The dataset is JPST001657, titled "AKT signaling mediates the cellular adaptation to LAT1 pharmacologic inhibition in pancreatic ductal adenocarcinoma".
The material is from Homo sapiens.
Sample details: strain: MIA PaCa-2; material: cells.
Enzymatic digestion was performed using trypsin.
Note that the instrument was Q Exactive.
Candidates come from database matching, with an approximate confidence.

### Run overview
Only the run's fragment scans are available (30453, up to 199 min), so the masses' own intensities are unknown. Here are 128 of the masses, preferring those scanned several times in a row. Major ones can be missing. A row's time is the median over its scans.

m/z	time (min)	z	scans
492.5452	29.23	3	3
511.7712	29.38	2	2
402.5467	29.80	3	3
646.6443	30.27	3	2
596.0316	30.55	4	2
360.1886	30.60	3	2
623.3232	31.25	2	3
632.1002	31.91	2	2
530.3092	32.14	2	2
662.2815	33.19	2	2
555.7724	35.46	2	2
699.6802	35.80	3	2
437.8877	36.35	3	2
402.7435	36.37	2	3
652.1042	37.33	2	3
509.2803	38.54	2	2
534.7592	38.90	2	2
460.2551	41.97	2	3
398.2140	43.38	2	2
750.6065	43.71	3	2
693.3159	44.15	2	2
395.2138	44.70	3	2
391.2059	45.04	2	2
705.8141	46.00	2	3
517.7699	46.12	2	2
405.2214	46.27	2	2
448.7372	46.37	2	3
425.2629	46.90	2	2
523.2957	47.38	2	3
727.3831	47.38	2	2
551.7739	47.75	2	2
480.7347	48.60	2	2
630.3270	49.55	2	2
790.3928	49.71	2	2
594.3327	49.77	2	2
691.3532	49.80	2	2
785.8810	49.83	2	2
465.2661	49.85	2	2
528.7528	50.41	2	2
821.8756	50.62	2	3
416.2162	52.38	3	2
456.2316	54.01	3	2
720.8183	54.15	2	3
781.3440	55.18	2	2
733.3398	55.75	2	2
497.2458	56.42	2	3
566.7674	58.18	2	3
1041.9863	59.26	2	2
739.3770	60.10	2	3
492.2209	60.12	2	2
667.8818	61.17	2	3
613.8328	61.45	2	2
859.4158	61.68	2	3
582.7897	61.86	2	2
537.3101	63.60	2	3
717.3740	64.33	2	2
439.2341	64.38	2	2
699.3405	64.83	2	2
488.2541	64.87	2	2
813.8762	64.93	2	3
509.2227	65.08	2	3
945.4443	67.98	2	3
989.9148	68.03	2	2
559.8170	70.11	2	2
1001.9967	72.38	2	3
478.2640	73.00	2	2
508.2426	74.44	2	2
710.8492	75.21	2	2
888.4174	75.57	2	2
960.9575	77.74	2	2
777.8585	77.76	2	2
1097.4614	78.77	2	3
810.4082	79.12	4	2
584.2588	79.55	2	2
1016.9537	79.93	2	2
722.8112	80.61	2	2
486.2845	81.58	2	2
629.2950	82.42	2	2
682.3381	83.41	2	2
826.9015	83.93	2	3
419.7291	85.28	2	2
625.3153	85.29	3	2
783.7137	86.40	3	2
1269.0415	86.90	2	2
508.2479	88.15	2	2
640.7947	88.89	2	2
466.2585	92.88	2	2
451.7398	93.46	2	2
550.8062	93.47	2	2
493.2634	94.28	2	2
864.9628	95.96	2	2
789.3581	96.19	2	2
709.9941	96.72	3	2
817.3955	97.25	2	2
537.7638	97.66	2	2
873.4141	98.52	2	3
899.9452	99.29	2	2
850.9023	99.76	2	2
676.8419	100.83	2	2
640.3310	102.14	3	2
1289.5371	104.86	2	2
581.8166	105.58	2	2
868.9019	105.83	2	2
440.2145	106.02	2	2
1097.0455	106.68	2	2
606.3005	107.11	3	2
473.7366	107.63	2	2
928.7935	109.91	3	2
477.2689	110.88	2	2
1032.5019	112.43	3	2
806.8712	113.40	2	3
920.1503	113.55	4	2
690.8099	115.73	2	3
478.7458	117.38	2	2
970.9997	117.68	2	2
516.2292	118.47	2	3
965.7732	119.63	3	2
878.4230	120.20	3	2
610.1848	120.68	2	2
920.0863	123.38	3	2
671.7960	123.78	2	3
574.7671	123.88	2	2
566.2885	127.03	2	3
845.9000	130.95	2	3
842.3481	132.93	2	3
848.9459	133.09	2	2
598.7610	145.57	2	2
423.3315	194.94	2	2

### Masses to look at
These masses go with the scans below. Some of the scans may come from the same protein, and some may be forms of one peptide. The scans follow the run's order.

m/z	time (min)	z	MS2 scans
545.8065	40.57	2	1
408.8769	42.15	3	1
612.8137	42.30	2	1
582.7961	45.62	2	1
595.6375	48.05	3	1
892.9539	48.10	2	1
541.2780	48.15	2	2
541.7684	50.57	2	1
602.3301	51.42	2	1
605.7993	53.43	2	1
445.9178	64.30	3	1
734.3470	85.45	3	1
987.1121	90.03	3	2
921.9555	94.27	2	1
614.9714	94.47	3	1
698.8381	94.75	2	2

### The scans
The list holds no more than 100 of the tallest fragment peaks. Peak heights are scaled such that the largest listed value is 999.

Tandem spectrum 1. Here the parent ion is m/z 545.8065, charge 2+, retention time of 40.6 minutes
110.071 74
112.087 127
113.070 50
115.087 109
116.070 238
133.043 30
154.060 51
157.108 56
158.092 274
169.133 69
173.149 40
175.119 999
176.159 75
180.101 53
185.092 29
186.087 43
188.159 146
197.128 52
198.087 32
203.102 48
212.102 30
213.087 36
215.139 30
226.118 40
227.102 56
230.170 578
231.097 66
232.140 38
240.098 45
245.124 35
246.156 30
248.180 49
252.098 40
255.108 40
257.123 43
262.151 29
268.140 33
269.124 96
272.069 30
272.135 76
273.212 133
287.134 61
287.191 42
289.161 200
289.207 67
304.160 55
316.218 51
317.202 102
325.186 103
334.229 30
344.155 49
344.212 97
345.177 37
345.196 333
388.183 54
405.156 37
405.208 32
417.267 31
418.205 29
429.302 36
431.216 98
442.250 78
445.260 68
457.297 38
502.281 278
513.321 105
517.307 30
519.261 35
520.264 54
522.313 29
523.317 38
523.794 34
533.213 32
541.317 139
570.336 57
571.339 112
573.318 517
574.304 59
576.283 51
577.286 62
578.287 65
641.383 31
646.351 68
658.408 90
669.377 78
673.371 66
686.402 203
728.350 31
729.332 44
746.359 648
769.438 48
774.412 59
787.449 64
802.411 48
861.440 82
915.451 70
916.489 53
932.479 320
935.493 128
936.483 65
Peptide call: (+229.16)-SQGAITER [0.99]
Source protein: Receptor expression-enhancing protein 3 (REEP3, Q6NUK4)
Explained peaks: 112.087 -> Imm-R-NH3 | 157.108 -> y1-H2O | 158.092 -> y1-NH3 | 175.119 -> y1 | 230.170 -> tag ion | 257.123 -> internal QGA | 287.134 -> y2-NH3 | 289.207 -> a1 | 304.160 -> y2 | 317.202 -> b1 | 388.183 -> y3-NH3 | 405.208 -> y3 | 417.267 -> a2 | 445.260 -> b2 | 502.281 -> b3 | 573.318 -> b4 | 646.351 -> y6 | 658.408 -> a5 | 669.377 -> b5-NH3 | 686.402 -> b5 | 769.438 -> b6-H2O | 774.412 -> y7 | 787.449 -> b6 | 916.489 -> b7

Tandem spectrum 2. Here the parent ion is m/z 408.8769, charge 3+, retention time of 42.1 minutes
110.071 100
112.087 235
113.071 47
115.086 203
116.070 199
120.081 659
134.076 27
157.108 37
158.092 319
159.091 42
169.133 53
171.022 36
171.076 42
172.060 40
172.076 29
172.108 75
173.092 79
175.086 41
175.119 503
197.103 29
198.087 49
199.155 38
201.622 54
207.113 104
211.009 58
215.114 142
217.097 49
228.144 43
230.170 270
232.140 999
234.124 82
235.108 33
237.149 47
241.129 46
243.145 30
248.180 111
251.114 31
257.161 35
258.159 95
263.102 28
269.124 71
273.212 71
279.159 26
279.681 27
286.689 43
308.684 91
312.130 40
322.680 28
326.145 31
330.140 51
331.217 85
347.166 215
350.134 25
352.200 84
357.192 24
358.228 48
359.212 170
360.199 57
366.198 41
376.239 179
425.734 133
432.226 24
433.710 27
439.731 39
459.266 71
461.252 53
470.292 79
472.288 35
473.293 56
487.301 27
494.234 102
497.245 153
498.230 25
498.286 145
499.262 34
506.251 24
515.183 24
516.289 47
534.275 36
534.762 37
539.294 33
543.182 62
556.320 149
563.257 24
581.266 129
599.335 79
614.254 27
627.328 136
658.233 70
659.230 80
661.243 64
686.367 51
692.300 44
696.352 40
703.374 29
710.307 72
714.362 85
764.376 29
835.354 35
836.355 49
Peptide call: (+229.16)-ERESFDGR [0.99]
Source protein: Activating signal cointegrator 1 complex subunit 1 (ASCC1, Q8N9N2)
Explained peaks: 112.087 -> Imm-R-NH3 | 120.081 -> Imm-F | 157.108 -> y1-H2O | 158.092 -> y1-NH3 | 175.119 -> y1 | 207.113 -> internal SF-CO | 215.114 -> y2-NH3 | 217.097 -> internal SF-H2O | 230.170 -> tag ion | 232.140 -> y2 | 235.108 -> internal SF | 258.159 -> b2++ | 263.102 -> internal FD | 322.680 -> b3++ | 330.140 -> y3-NH3 | 331.217 -> a1 | 347.166 -> y3 | 350.134 -> internal SFD | 357.192 -> b4-H2O++ | 359.212 -> b1 | 366.198 -> b4++ | 433.710 -> y7++ | 439.731 -> b5++ | 494.234 -> y4 | 497.245 -> b6++ | 498.286 -> b2-NH3 | 563.257 -> y5-H2O | 581.266 -> y5 | 627.328 -> b3-NH3 | 692.300 -> y6-H2O | 710.307 -> y6 | 714.362 -> b4-NH3

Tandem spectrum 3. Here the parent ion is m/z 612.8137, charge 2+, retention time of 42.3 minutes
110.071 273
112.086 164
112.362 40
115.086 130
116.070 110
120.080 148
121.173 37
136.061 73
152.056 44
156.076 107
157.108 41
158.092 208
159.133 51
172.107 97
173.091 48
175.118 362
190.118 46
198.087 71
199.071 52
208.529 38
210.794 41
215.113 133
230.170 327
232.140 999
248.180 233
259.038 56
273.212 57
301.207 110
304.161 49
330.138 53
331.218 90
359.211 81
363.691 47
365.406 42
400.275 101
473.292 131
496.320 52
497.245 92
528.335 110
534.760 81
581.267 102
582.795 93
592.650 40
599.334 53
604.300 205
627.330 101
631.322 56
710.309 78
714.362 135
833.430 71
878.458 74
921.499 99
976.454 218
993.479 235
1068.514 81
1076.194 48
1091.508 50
Same neutral mass as scan 2, at another charge and at about the same time. Recurring here: scan 2's b1, b6++, y1, y2, y5 and y6.
Peptide call: (+229.16)-ERESFDGR [0.99]
Source protein: Activating signal cointegrator 1 complex subunit 1 (ASCC1, Q8N9N2)
Explained peaks: 112.086 -> Imm-R-NH3 | 120.080 -> Imm-F | 157.108 -> y1-H2O | 158.092 -> y1-NH3 | 175.118 -> y1 | 215.113 -> y2-NH3 | 230.170 -> tag ion | 232.140 -> y2 | 330.138 -> y3-NH3 | 331.218 -> a1 | 359.211 -> b1 | 497.245 -> b6++ | 581.267 -> y5 | 604.300 -> precursor-NH3++ | 627.330 -> b3-NH3 | 710.309 -> y6 | 714.362 -> b4-NH3 | 878.458 -> b5 | 976.454 -> b6-NH3 | 993.479 -> b6

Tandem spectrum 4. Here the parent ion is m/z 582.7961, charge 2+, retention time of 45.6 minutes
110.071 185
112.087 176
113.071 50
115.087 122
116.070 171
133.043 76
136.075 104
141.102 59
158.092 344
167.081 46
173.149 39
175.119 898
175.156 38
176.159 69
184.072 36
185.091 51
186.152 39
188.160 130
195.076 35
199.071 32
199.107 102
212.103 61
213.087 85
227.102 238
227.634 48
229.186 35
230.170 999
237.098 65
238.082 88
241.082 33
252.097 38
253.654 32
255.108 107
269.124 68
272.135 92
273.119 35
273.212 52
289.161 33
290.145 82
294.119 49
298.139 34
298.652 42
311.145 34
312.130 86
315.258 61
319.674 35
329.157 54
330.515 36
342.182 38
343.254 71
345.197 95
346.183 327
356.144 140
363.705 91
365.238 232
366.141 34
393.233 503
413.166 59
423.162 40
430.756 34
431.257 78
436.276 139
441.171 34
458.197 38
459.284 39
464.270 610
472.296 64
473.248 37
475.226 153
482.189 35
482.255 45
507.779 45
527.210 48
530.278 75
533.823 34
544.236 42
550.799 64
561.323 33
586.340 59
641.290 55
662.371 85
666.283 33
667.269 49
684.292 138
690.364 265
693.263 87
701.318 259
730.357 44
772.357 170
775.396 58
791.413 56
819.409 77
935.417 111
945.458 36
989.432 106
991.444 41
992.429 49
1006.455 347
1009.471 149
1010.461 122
Peptide call: (+229.16)-YAPEEGNR [0.99]
Source protein: E3 ubiquitin-protein ligase UHRF2 (UHRF2, Q96PU4)
Explained peaks: 112.087 -> Imm-R-NH3 | 136.075 -> Imm-Y | 158.092 -> y1-NH3 | 175.119 -> y1 | 199.107 -> internal PE-CO | 227.102 -> internal PE | 230.170 -> tag ion | 272.135 -> y2-NH3 | 289.161 -> y2 | 298.139 -> internal APE | 329.157 -> y3-NH3 | 346.183 -> y3 | 356.144 -> internal PEE | 365.238 -> a1 | 393.233 -> b1 | 413.166 -> internal PEEG | 436.276 -> a2 | 458.197 -> y4-NH3 | 464.270 -> b2 | 475.226 -> y4 | 527.210 -> internal PEEGN | 561.323 -> b3 | 662.371 -> a4 | 684.292 -> y6-NH3 | 690.364 -> b4 | 701.318 -> y6 | 772.357 -> y7 | 791.413 -> a5 | 819.409 -> b5

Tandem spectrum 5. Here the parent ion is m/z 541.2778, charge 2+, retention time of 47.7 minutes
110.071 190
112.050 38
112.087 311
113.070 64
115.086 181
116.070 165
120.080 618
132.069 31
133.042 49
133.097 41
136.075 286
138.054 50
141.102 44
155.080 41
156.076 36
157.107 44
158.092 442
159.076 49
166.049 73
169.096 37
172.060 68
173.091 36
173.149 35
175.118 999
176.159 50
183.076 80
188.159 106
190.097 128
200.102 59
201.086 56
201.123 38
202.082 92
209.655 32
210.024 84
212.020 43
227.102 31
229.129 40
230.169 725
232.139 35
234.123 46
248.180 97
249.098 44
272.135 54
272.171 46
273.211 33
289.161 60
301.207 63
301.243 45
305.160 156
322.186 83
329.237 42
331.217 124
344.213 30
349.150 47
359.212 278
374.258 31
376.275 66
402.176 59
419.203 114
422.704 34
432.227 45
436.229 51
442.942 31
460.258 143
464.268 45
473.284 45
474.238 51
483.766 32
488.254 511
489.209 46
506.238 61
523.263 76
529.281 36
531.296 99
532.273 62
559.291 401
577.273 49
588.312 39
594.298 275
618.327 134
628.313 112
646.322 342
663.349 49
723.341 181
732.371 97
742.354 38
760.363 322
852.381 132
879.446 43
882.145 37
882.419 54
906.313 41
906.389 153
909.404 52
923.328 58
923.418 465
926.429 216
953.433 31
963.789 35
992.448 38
Peptide call: (+229.16)-EEASNFR [0.99]
Source protein: Proteasome subunit alpha type-3 (PSMA3, P25788)
Explained peaks: 112.087 -> Imm-R-NH3 | 120.080 -> Imm-F | 157.107 -> y1-H2O | 158.092 -> y1-NH3 | 159.076 -> internal AS | 173.091 -> internal EA-CO | 175.118 -> y1 | 183.076 -> internal EA-H2O | 201.086 -> internal EA | 202.082 -> internal SN | 230.169 -> tag ion | 305.160 -> y2-NH3 | 322.186 -> y2 | 331.217 -> a1 | 349.150 -> internal SNF | 359.212 -> b1 | 419.203 -> y3-NH3 | 436.229 -> y3 | 460.258 -> a2 | 488.254 -> b2 | 506.238 -> y4-NH3 | 523.263 -> y4 | 531.296 -> a3 | 532.273 -> precursor-H2O++ | 559.291 -> b3 | 577.273 -> y5-NH3 | 594.298 -> y5 | 618.327 -> a4 | 628.313 -> b4-H2O | 646.322 -> b4 | 723.341 -> y6 | 732.371 -> a5 | 742.354 -> b5-H2O | 760.363 -> b5

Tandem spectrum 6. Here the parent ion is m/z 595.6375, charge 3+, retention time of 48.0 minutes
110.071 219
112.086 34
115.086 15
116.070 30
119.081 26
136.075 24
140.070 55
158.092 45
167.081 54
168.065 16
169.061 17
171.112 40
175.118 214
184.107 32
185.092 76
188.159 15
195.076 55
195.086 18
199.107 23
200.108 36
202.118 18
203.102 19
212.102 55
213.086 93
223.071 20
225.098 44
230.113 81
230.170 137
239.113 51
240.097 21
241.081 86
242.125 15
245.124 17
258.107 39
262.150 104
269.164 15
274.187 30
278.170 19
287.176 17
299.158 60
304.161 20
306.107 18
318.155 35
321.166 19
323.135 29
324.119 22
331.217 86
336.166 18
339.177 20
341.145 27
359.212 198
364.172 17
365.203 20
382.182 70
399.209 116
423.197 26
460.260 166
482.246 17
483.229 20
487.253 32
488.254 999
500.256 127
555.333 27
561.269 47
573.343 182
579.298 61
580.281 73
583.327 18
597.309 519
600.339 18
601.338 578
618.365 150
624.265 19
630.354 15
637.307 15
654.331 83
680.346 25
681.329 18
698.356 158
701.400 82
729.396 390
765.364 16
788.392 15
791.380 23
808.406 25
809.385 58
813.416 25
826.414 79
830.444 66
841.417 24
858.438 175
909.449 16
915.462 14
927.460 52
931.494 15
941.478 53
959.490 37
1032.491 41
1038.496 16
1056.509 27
Peptide call: (+229.16)-EEIQETQTPTHSR [0.99]
Source protein: MKI67 FHA domain-interacting nucleolar phosphoprotein (NIFK, Q9BYG3)
Explained peaks: 110.071 -> Imm-H | 112.086 -> Imm-R-NH3 | 158.092 -> y1-NH3 | 171.112 -> internal TP-CO | 175.118 -> y1 | 199.107 -> internal TP | 200.108 -> y3++ | 202.118 -> internal TQ-CO | 212.102 -> internal TQ-H2O | 225.098 -> internal HS | 230.113 -> internal TQ | 230.170 -> tag ion | 239.113 -> internal TH | 240.097 -> internal QE-H2O | 245.124 -> y2-NH3 | 258.107 -> internal QE | 262.150 -> y2 | 299.158 -> y5++ | 318.155 -> internal PTH-H2O | 331.217 -> a1 | 336.166 -> internal PTH | 359.212 -> b1 | 382.182 -> y3-NH3 | 399.209 -> y3 | 423.197 -> internal PTHS | 460.260 -> a2 | 482.246 -> y4-H2O | 483.229 -> y4-NH3 | 488.254 -> b2 | 500.256 -> y4 | 573.343 -> a3 | 579.298 -> y5-H2O | 580.281 -> y5-NH3 | 583.327 -> b3-H2O | 597.309 -> y5 | 601.338 -> b3 | 680.346 -> y6-H2O | 681.329 -> y6-NH3 | 698.356 -> y6 | 701.400 -> a4 | 729.396 -> b4 | 808.406 -> y7-H2O | 809.385 -> y7-NH3 | 826.414 -> y7 | 830.444 -> a5 | 841.417 -> b5-NH3 | 858.438 -> b5 | 909.449 -> y8-H2O | 927.460 -> y8 | 931.494 -> a6 | 941.478 -> b6-H2O | 959.490 -> b6 | 1038.496 -> y9-H2O | 1056.509 -> y9

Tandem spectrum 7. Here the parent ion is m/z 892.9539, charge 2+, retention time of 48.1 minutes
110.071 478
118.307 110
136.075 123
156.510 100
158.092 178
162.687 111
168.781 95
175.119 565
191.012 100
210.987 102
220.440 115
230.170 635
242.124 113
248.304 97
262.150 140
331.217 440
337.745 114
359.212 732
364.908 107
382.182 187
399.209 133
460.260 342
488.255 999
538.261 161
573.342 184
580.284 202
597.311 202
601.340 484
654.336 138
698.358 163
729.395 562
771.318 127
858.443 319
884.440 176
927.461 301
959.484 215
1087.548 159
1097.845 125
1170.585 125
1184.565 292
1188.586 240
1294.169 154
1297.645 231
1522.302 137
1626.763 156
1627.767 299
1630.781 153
The same neutral mass as scan 6, at another charge and at about the same time. Shared peaks include scan 6's b5, b6, y1, y2, y3, y5, y6 and y8.
Peptide call: (+229.16)-EEIQETQTPTHSR [0.99]
Source protein: MKI67 FHA domain-interacting nucleolar phosphoprotein (NIFK, Q9BYG3)
Explained peaks: 110.071 -> Imm-H | 158.092 -> y1-NH3 | 175.119 -> y1 | 230.170 -> tag ion | 262.150 -> y2 | 331.217 -> a1 | 359.212 -> b1 | 382.182 -> y3-NH3 | 399.209 -> y3 | 460.260 -> a2 | 488.255 -> b2 | 573.342 -> a3 | 580.284 -> y5-NH3 | 597.311 -> y5 | 601.340 -> b3 | 698.358 -> y6 | 729.395 -> b4 | 858.443 -> b5 | 884.440 -> precursor-NH3++ | 927.461 -> y8 | 959.484 -> b6 | 1087.548 -> b7 | 1170.585 -> b8-H2O | 1184.565 -> y10 | 1188.586 -> b8 | 1297.645 -> y11

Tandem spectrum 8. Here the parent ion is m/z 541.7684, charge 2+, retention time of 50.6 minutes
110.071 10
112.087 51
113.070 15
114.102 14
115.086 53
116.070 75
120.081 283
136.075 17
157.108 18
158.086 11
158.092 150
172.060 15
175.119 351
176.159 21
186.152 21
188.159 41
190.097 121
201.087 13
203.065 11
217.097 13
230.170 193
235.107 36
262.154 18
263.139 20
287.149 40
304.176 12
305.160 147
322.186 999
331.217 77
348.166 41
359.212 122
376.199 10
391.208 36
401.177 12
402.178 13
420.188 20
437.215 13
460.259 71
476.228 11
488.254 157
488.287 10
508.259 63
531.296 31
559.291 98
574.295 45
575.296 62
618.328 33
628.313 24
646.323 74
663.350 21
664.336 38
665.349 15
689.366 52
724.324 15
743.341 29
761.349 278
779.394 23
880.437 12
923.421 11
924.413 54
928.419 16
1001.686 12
Relative to scan 5, this peptide measures about 0.98 Da heavier. Shared peaks include that scan's b1, b2, b3, b4, y1 and y2. Moved by the same mass: scan 5's b5 to 761.349, y3 to 437.215, y6 to 724.324.
Peptide call: (+229.16)-EEASN(+0.98)FR [0.99]
Source protein: Proteasome subunit alpha type-3 (PSMA3, P25788)
Explained peaks: 112.087 -> Imm-R-NH3 | 120.081 -> Imm-F | 157.108 -> y1-H2O | 158.092 -> y1-NH3 | 175.119 -> y1 | 201.087 -> internal EA | 203.065 -> internal SN(+0.98) | 230.170 -> tag ion | 304.176 -> y2-H2O | 305.160 -> y2-NH3 | 322.186 -> y2 | 331.217 -> a1 | 359.212 -> b1 | 420.188 -> y3-NH3 | 437.215 -> y3 | 460.259 -> a2 | 488.254 -> b2 | 531.296 -> a3 | 559.291 -> b3 | 618.328 -> a4 | 628.313 -> b4-H2O | 646.323 -> b4 | 724.324 -> y6 | 743.341 -> b5-H2O | 761.349 -> b5

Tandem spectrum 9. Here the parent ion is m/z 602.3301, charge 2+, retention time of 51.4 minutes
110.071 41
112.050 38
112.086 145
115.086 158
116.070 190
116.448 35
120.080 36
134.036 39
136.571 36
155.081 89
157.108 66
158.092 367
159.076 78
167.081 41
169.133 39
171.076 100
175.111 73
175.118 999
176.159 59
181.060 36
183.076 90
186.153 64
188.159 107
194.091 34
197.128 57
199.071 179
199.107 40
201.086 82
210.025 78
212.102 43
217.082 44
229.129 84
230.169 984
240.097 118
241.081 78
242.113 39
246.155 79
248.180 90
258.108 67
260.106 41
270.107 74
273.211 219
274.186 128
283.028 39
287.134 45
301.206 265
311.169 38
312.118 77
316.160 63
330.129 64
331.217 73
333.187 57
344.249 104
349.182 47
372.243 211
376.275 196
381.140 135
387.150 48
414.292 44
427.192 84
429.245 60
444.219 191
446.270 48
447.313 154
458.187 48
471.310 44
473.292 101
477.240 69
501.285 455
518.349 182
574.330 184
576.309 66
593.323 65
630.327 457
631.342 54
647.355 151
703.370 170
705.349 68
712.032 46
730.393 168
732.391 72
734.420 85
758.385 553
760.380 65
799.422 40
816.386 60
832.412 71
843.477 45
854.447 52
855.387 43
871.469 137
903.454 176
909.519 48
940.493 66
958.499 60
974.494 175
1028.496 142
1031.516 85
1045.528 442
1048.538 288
Peptide call: (+229.16)-AAEEQLSAR [0.99]
Source protein: HAUS augmin-like complex subunit 1 (HAUS1, Q96CS2)
Explained peaks: 112.086 -> Imm-R-NH3 | 157.108 -> y1-H2O | 158.092 -> y1-NH3 | 159.076 -> internal SA | 175.118 -> y1 | 183.076 -> internal AE-H2O | 201.086 -> internal AE | 229.129 -> y2-NH3 | 230.169 -> tag ion | 240.097 -> internal EQ-H2O | 246.155 -> y2 | 258.108 -> internal EQ | 273.211 -> a1 | 301.206 -> b1 | 312.118 -> internal AEE-H2O | 316.160 -> y3-NH3 | 330.129 -> internal AEE | 333.187 -> y3 | 344.249 -> a2 | 372.243 -> b2 | 387.150 -> internal EEQ | 429.245 -> y4-NH3 | 446.270 -> y4 | 458.187 -> internal AEEQ | 473.292 -> a3 | 501.285 -> b3 | 574.330 -> y5 | 593.323 -> precursor-H2O++ | 630.327 -> b4 | 703.370 -> y6 | 730.393 -> a5 | 758.385 -> b5 | 832.412 -> y7 | 843.477 -> a6 | 854.447 -> b6-NH3 | 871.469 -> b6 | 903.454 -> y8 | 940.493 -> b7-H2O | 958.499 -> b7

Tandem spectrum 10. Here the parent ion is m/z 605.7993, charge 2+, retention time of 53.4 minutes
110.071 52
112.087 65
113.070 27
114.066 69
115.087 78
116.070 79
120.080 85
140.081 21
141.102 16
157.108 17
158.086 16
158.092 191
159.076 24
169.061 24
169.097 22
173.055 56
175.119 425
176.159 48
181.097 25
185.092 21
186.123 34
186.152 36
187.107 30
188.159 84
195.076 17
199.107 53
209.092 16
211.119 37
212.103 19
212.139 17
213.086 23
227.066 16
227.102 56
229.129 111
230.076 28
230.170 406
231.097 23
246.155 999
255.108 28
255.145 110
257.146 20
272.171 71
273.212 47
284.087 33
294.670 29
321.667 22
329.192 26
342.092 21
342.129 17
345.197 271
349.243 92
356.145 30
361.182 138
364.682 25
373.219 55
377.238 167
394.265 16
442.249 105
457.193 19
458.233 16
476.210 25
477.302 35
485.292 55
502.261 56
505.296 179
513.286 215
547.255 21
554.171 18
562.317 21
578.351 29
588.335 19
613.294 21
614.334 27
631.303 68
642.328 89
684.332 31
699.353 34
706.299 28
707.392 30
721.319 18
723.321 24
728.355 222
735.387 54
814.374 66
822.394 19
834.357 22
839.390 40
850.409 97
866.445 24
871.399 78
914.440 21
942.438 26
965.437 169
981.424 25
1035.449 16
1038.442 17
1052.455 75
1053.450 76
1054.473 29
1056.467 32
Peptide call: (+229.16)-FQTEDDAR [0.99]
Source protein: Protein scribble homolog (SCRIB, Q14160)
Explained peaks: 112.087 -> Imm-R-NH3 | 120.080 -> Imm-F | 157.108 -> y1-H2O | 158.092 -> y1-NH3 | 175.119 -> y1 | 213.086 -> internal TE-H2O | 229.129 -> y2-NH3 | 230.170 -> tag ion | 231.097 -> internal TE | 246.155 -> y2 | 349.243 -> a1 | 361.182 -> y3 | 377.238 -> b1 | 476.210 -> y4 | 477.302 -> a2 | 505.296 -> b2 | 578.351 -> a3 | 588.335 -> b3-H2O | 706.299 -> y6 | 707.392 -> a4 | 735.387 -> b4 | 834.357 -> y7 | 850.409 -> b5 | 965.437 -> b6

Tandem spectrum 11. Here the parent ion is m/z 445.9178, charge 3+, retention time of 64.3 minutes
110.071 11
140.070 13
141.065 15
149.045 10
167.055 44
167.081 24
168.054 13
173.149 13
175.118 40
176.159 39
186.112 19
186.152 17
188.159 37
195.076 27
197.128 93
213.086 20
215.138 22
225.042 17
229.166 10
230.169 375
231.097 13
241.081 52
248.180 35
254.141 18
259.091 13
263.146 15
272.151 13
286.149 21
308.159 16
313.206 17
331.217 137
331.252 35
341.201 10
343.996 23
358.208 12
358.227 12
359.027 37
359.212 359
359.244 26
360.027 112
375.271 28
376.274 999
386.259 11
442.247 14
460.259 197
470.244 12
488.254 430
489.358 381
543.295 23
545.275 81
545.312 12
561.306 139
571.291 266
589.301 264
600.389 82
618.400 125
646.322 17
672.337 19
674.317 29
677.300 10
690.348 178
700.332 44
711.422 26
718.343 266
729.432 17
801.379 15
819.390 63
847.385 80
Peptide call: (+229.16)-EETEELK(+229.16) [0.99]
Source protein: X-ray repair cross-complementing protein 6 (XRCC6, P12956)
Explained peaks: 213.086 -> internal ET-H2O | 230.169 -> tag ion | 231.097 -> internal ET | 241.081 -> internal EE-H2O | 259.091 -> internal EE | 331.217 -> a1 | 359.212 -> b1 | 359.244 -> y1-NH3 | 376.274 -> y1 | 460.259 -> a2 | 470.244 -> b2-H2O | 488.254 -> b2 | 489.358 -> y2 | 561.306 -> a3 | 571.291 -> b3-H2O | 589.301 -> b3 | 600.389 -> y3-H2O | 618.400 -> y3 | 690.348 -> a4 | 700.332 -> b4-H2O | 718.343 -> b4 | 729.432 -> y4-H2O | 819.390 -> a5 | 847.385 -> b5

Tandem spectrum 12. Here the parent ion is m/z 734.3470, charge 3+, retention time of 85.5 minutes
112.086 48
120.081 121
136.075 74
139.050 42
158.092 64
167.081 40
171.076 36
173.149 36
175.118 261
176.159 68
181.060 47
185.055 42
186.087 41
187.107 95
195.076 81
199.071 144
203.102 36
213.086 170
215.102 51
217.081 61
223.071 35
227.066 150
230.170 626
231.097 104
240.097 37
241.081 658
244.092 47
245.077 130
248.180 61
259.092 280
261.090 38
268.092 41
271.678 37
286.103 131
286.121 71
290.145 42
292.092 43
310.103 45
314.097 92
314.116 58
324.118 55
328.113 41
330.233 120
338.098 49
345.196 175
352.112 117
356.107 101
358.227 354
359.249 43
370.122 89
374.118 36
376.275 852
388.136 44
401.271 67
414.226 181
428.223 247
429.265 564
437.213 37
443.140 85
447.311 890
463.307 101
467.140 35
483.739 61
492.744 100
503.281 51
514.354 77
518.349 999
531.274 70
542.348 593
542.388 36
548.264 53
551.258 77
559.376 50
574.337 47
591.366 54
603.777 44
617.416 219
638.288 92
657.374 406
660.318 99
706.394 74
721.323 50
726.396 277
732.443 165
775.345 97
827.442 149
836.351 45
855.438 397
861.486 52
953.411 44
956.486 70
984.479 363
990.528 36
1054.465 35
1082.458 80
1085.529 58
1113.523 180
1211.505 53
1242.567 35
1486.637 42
Peptide call: (+229.16)-QALDS(+79.97)EEEEEDVAAK(+229.16) [0.99]
Source protein: Reticulophagy regulator 2 (RETREG2, Q8NC44)
Explained peaks: 187.107 -> internal DV-CO | 215.102 -> internal DV | 217.081 -> internal ED-CO | 227.066 -> internal ED-H2O | 230.170 -> tag ion | 231.097 -> internal EE-CO | 241.081 -> internal EE-H2O | 245.077 -> internal ED | 259.092 -> internal EE | 330.233 -> a1 | 356.107 -> internal EED-H2O | 358.227 -> b1 | 359.249 -> y1-NH3 | 370.122 -> internal EEE-H2O | 374.118 -> internal EED | 376.275 -> y1 | 388.136 -> internal EEE | 401.271 -> a2 | 429.265 -> b2 | 447.311 -> y2 | 514.354 -> a3 | 518.349 -> y3 | 542.348 -> b3 | 617.416 -> y4 | 657.374 -> b4 | 726.396 -> b5-H3PO4 | 732.443 -> y5 | 855.438 -> b6-H3PO4 | 861.486 -> y6 | 953.411 -> b6 | 984.479 -> b7-H3PO4 | 990.528 -> y7 | 1054.465 -> a7 | 1082.458 -> b7 | 1113.523 -> b8-H3PO4 | 1211.505 -> b8 | 1242.567 -> b9-H3PO4 | 1486.637 -> b11-H3PO4

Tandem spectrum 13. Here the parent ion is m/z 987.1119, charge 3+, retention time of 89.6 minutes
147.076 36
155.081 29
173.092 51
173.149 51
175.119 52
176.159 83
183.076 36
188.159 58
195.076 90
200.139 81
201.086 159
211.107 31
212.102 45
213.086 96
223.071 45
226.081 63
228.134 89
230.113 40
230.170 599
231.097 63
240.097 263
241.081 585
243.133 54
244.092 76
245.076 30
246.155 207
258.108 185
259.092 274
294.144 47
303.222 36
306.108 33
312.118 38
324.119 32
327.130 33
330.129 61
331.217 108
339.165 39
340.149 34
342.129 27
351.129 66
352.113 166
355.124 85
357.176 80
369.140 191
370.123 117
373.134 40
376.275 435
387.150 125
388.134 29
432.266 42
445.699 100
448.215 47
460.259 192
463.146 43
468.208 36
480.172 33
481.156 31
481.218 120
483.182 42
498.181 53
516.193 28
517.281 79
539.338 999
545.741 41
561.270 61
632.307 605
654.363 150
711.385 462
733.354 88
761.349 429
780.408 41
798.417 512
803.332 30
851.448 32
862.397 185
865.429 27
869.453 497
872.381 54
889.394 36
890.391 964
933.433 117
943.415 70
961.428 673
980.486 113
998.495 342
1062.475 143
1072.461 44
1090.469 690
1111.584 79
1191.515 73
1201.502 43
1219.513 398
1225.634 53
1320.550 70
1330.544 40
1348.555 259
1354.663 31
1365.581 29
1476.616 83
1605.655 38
Peptide call: (+229.16)-TEGDEEAEEEQEENLEASGDYK(+229.16) [0.99]
Source protein: X-ray repair cross-complementing protein 6 (XRCC6, P12956)
Explained peaks: 173.092 -> internal EA-CO | 183.076 -> internal EA-H2O | 200.139 -> internal NL-CO | 201.086 -> internal EA | 226.081 -> internal EN-H2O | 228.134 -> internal NL | 230.113 -> internal EQ-CO | 230.170 -> tag ion | 231.097 -> internal EE-CO | 240.097 -> internal EQ-H2O | 241.081 -> internal EE-H2O | 243.133 -> internal LE | 244.092 -> internal EN | 245.076 -> internal DE | 258.108 -> internal EQ | 259.092 -> internal EE | 303.222 -> a1 | 312.118 -> internal EEA-H2O | 330.129 -> internal EEA | 331.217 -> b1 | 339.165 -> internal ENL-H2O | 355.124 -> internal EEN-H2O | 357.176 -> internal ENL | 369.140 -> internal EEQ-H2O | 370.123 -> internal EEE-H2O | 373.134 -> internal EEN | 376.275 -> y1 | 387.150 -> internal EEQ | 388.134 -> internal EEE | 432.266 -> a2 | 460.259 -> b2 | 516.193 -> internal EEEQ | 517.281 -> b3 | 539.338 -> y2 | 632.307 -> b4 | 654.363 -> y3 | 711.385 -> y4 | 733.354 -> y11-H2O++ | 761.349 -> b5 | 780.408 -> y5-H2O | 798.417 -> y5 | 851.448 -> y6-H2O | 862.397 -> y13-NH3++ | 869.453 -> y6 | 872.381 -> b6-H2O | 890.391 -> b6 | 933.433 -> a7 | 943.415 -> b7-H2O | 961.428 -> b7 | 980.486 -> y7-H2O | 998.495 -> y7 | 1062.475 -> a8 | 1072.461 -> b8-H2O | 1090.469 -> b8 | 1111.584 -> y8 | 1191.515 -> a9 | 1201.502 -> b9-H2O | 1219.513 -> b9 | 1330.544 -> b10-H2O | 1348.555 -> b10 | 1354.663 -> y10 | 1476.616 -> b11 | 1605.655 -> b12

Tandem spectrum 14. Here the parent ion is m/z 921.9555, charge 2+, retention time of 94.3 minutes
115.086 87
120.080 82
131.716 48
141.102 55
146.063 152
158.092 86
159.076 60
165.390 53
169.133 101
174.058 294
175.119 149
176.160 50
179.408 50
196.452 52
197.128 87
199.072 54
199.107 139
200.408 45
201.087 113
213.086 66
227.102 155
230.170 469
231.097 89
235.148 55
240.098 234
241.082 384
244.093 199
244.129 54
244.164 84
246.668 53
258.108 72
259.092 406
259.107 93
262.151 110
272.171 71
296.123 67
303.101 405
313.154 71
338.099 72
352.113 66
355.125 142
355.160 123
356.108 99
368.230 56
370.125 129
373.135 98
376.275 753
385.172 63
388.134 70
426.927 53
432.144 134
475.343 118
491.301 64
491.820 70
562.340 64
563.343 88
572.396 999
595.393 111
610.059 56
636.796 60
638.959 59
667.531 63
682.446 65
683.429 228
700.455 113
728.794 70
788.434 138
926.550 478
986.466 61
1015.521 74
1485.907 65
Peptide call: (+42.01)-MEEEQDLPEQPVK(+229.16) [0.99]
Source protein: Protein phosphatase EYA3 (EYA3, Q99504)
Explained peaks: 146.063 -> a1 | 174.058 -> b1 | 230.170 -> tag ion | 303.101 -> b2 | 355.125 -> internal EQD-H2O | 355.160 -> internal PEQ | 370.125 -> internal EEE-H2O | 373.135 -> internal EQD | 376.275 -> y1 | 388.134 -> internal EEE | 432.144 -> b3 | 475.343 -> y2 | 572.396 -> y3 | 682.446 -> y4-H2O | 683.429 -> y4-NH3 | 700.455 -> y4 | 926.550 -> y6

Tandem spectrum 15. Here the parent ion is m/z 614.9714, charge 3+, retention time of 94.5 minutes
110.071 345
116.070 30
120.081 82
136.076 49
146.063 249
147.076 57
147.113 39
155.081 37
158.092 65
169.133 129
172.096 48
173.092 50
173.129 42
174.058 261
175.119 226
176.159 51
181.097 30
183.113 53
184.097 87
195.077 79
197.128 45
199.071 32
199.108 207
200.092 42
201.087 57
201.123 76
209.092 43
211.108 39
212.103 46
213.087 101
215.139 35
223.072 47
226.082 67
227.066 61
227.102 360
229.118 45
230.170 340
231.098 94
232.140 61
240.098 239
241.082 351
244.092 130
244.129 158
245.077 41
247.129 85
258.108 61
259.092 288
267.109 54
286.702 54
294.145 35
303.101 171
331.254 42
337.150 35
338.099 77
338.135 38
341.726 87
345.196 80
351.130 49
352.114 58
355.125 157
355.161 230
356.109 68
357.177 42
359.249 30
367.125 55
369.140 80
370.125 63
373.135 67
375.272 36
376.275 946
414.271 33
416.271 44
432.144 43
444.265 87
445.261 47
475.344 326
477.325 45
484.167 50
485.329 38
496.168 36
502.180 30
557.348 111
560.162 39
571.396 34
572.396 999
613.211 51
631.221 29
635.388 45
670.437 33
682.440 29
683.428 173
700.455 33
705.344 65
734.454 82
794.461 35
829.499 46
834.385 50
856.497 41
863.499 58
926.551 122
Same neutral mass as scan 14, in a different charge state and at about the same time. Recurring here: that scan's b1, b2, b3, y1, y2, y3, y4 and y6.
Peptide call: (+42.01)-MEEEQDLPEQPVK(+229.16) [0.99]
Source protein: Protein phosphatase EYA3 (EYA3, Q99504)
Explained peaks: 146.063 -> a1 | 174.058 -> b1 | 230.170 -> tag ion | 286.702 -> y3++ | 303.101 -> b2 | 337.150 -> internal PEQ-H2O | 355.125 -> internal EQD-H2O | 355.161 -> internal PEQ | 357.177 -> internal QDL | 359.249 -> y1-NH3 | 373.135 -> internal EQD | 376.275 -> y1 | 432.144 -> b3 | 475.344 -> y2 | 502.180 -> internal EEQD | 572.396 -> y3 | 682.440 -> y4-H2O | 683.428 -> y4-NH3 | 700.455 -> y4 | 829.499 -> y5 | 926.551 -> y6

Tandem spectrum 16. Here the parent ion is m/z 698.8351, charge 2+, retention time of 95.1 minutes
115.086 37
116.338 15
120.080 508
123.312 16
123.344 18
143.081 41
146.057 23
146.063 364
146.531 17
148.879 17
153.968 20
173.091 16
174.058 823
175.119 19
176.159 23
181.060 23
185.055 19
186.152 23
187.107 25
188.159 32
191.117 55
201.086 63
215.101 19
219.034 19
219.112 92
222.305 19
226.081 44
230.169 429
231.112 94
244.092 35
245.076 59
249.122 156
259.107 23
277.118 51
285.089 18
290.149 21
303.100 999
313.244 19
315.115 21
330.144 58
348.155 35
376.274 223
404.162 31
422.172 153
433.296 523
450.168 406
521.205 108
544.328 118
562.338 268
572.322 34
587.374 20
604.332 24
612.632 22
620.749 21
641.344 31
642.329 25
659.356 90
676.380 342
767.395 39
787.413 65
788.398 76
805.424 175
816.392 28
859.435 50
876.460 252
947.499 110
Peptide call: (+42.01)-MEFAAENEGK(+229.16) [0.99]
Source protein: Box C/D snoRNA protein 1 (ZNHIT6, Q9NWK9)
Explained peaks: 115.086 -> internal AA-CO | 120.080 -> Imm-F | 143.081 -> internal AA | 146.063 -> a1 | 173.091 -> internal AE-CO | 174.058 -> b1 | 191.117 -> internal FA-CO | 201.086 -> internal AE | 219.112 -> internal FA | 226.081 -> internal EN-H2O | 230.169 -> tag ion | 244.092 -> internal EN | 249.122 -> internal EF-CO | 259.107 -> internal EF-H2O | 277.118 -> internal EF | 285.089 -> b2-H2O | 290.149 -> internal FAA | 303.100 -> b2 | 330.144 -> internal EFA-H2O | 348.155 -> internal EFA | 376.274 -> y1 | 422.172 -> a3 | 433.296 -> y2 | 450.168 -> b3 | 521.205 -> b4 | 544.328 -> y3-H2O | 562.338 -> y3 | 659.356 -> y4-NH3 | 676.380 -> y4 | 787.413 -> y5-H2O | 788.398 -> y5-NH3 | 805.424 -> y5 | 859.435 -> y6-NH3 | 876.460 -> y6 | 947.499 -> y7

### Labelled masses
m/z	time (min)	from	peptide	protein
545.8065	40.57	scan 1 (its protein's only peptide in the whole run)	(+229.16)-SQGAITER	REEP3 (rests on one peptide)
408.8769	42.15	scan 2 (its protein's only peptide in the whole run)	(+229.16)-ERESFDGR	ASCC1 (rests on one peptide)
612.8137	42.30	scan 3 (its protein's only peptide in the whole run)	(+229.16)-ERESFDGR	ASCC1 (rests on one peptide)
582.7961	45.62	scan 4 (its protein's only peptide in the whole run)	(+229.16)-YAPEEGNR	UHRF2 (rests on one peptide)
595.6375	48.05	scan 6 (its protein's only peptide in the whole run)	(+229.16)-EEIQETQTPTHSR	NIFK (rests on one peptide)
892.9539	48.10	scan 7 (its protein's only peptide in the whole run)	(+229.16)-EEIQETQTPTHSR	NIFK (rests on one peptide)
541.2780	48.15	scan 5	(+229.16)-EEASNFR	PSMA3
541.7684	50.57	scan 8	(+229.16)-EEASN(+0.98)FR	PSMA3
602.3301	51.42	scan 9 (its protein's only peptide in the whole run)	(+229.16)-AAEEQLSAR	HAUS1 (rests on one peptide)
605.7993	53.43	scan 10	(+229.16)-FQTEDDAR	SCRIB
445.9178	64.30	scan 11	(+229.16)-EETEELK(+229.16)	XRCC6
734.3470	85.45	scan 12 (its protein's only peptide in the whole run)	(+229.16)-QALDS(+79.97)EEEEEDVAAK(+229.16)	RETREG2 (rests on one peptide)
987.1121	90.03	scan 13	(+229.16)-TEGDEEAEEEQEENLEASGDYK(+229.16)	XRCC6
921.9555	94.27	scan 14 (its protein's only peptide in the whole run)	(+42.01)-MEEEQDLPEQPVK(+229.16)	EYA3 (rests on one peptide)
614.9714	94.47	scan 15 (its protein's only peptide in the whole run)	(+42.01)-MEEEQDLPEQPVK(+229.16)	EYA3 (rests on one peptide)
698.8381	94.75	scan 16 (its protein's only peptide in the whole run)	(+42.01)-MEFAAENEGK(+229.16)	ZNHIT6 (rests on one peptide)

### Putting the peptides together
- Scans 11 and 13: 2 peptides of X-ray repair cross-complementing protein 6 (XRCC6, P12956). These scans cover residues 10-31 and 332-338 of its 609 residues.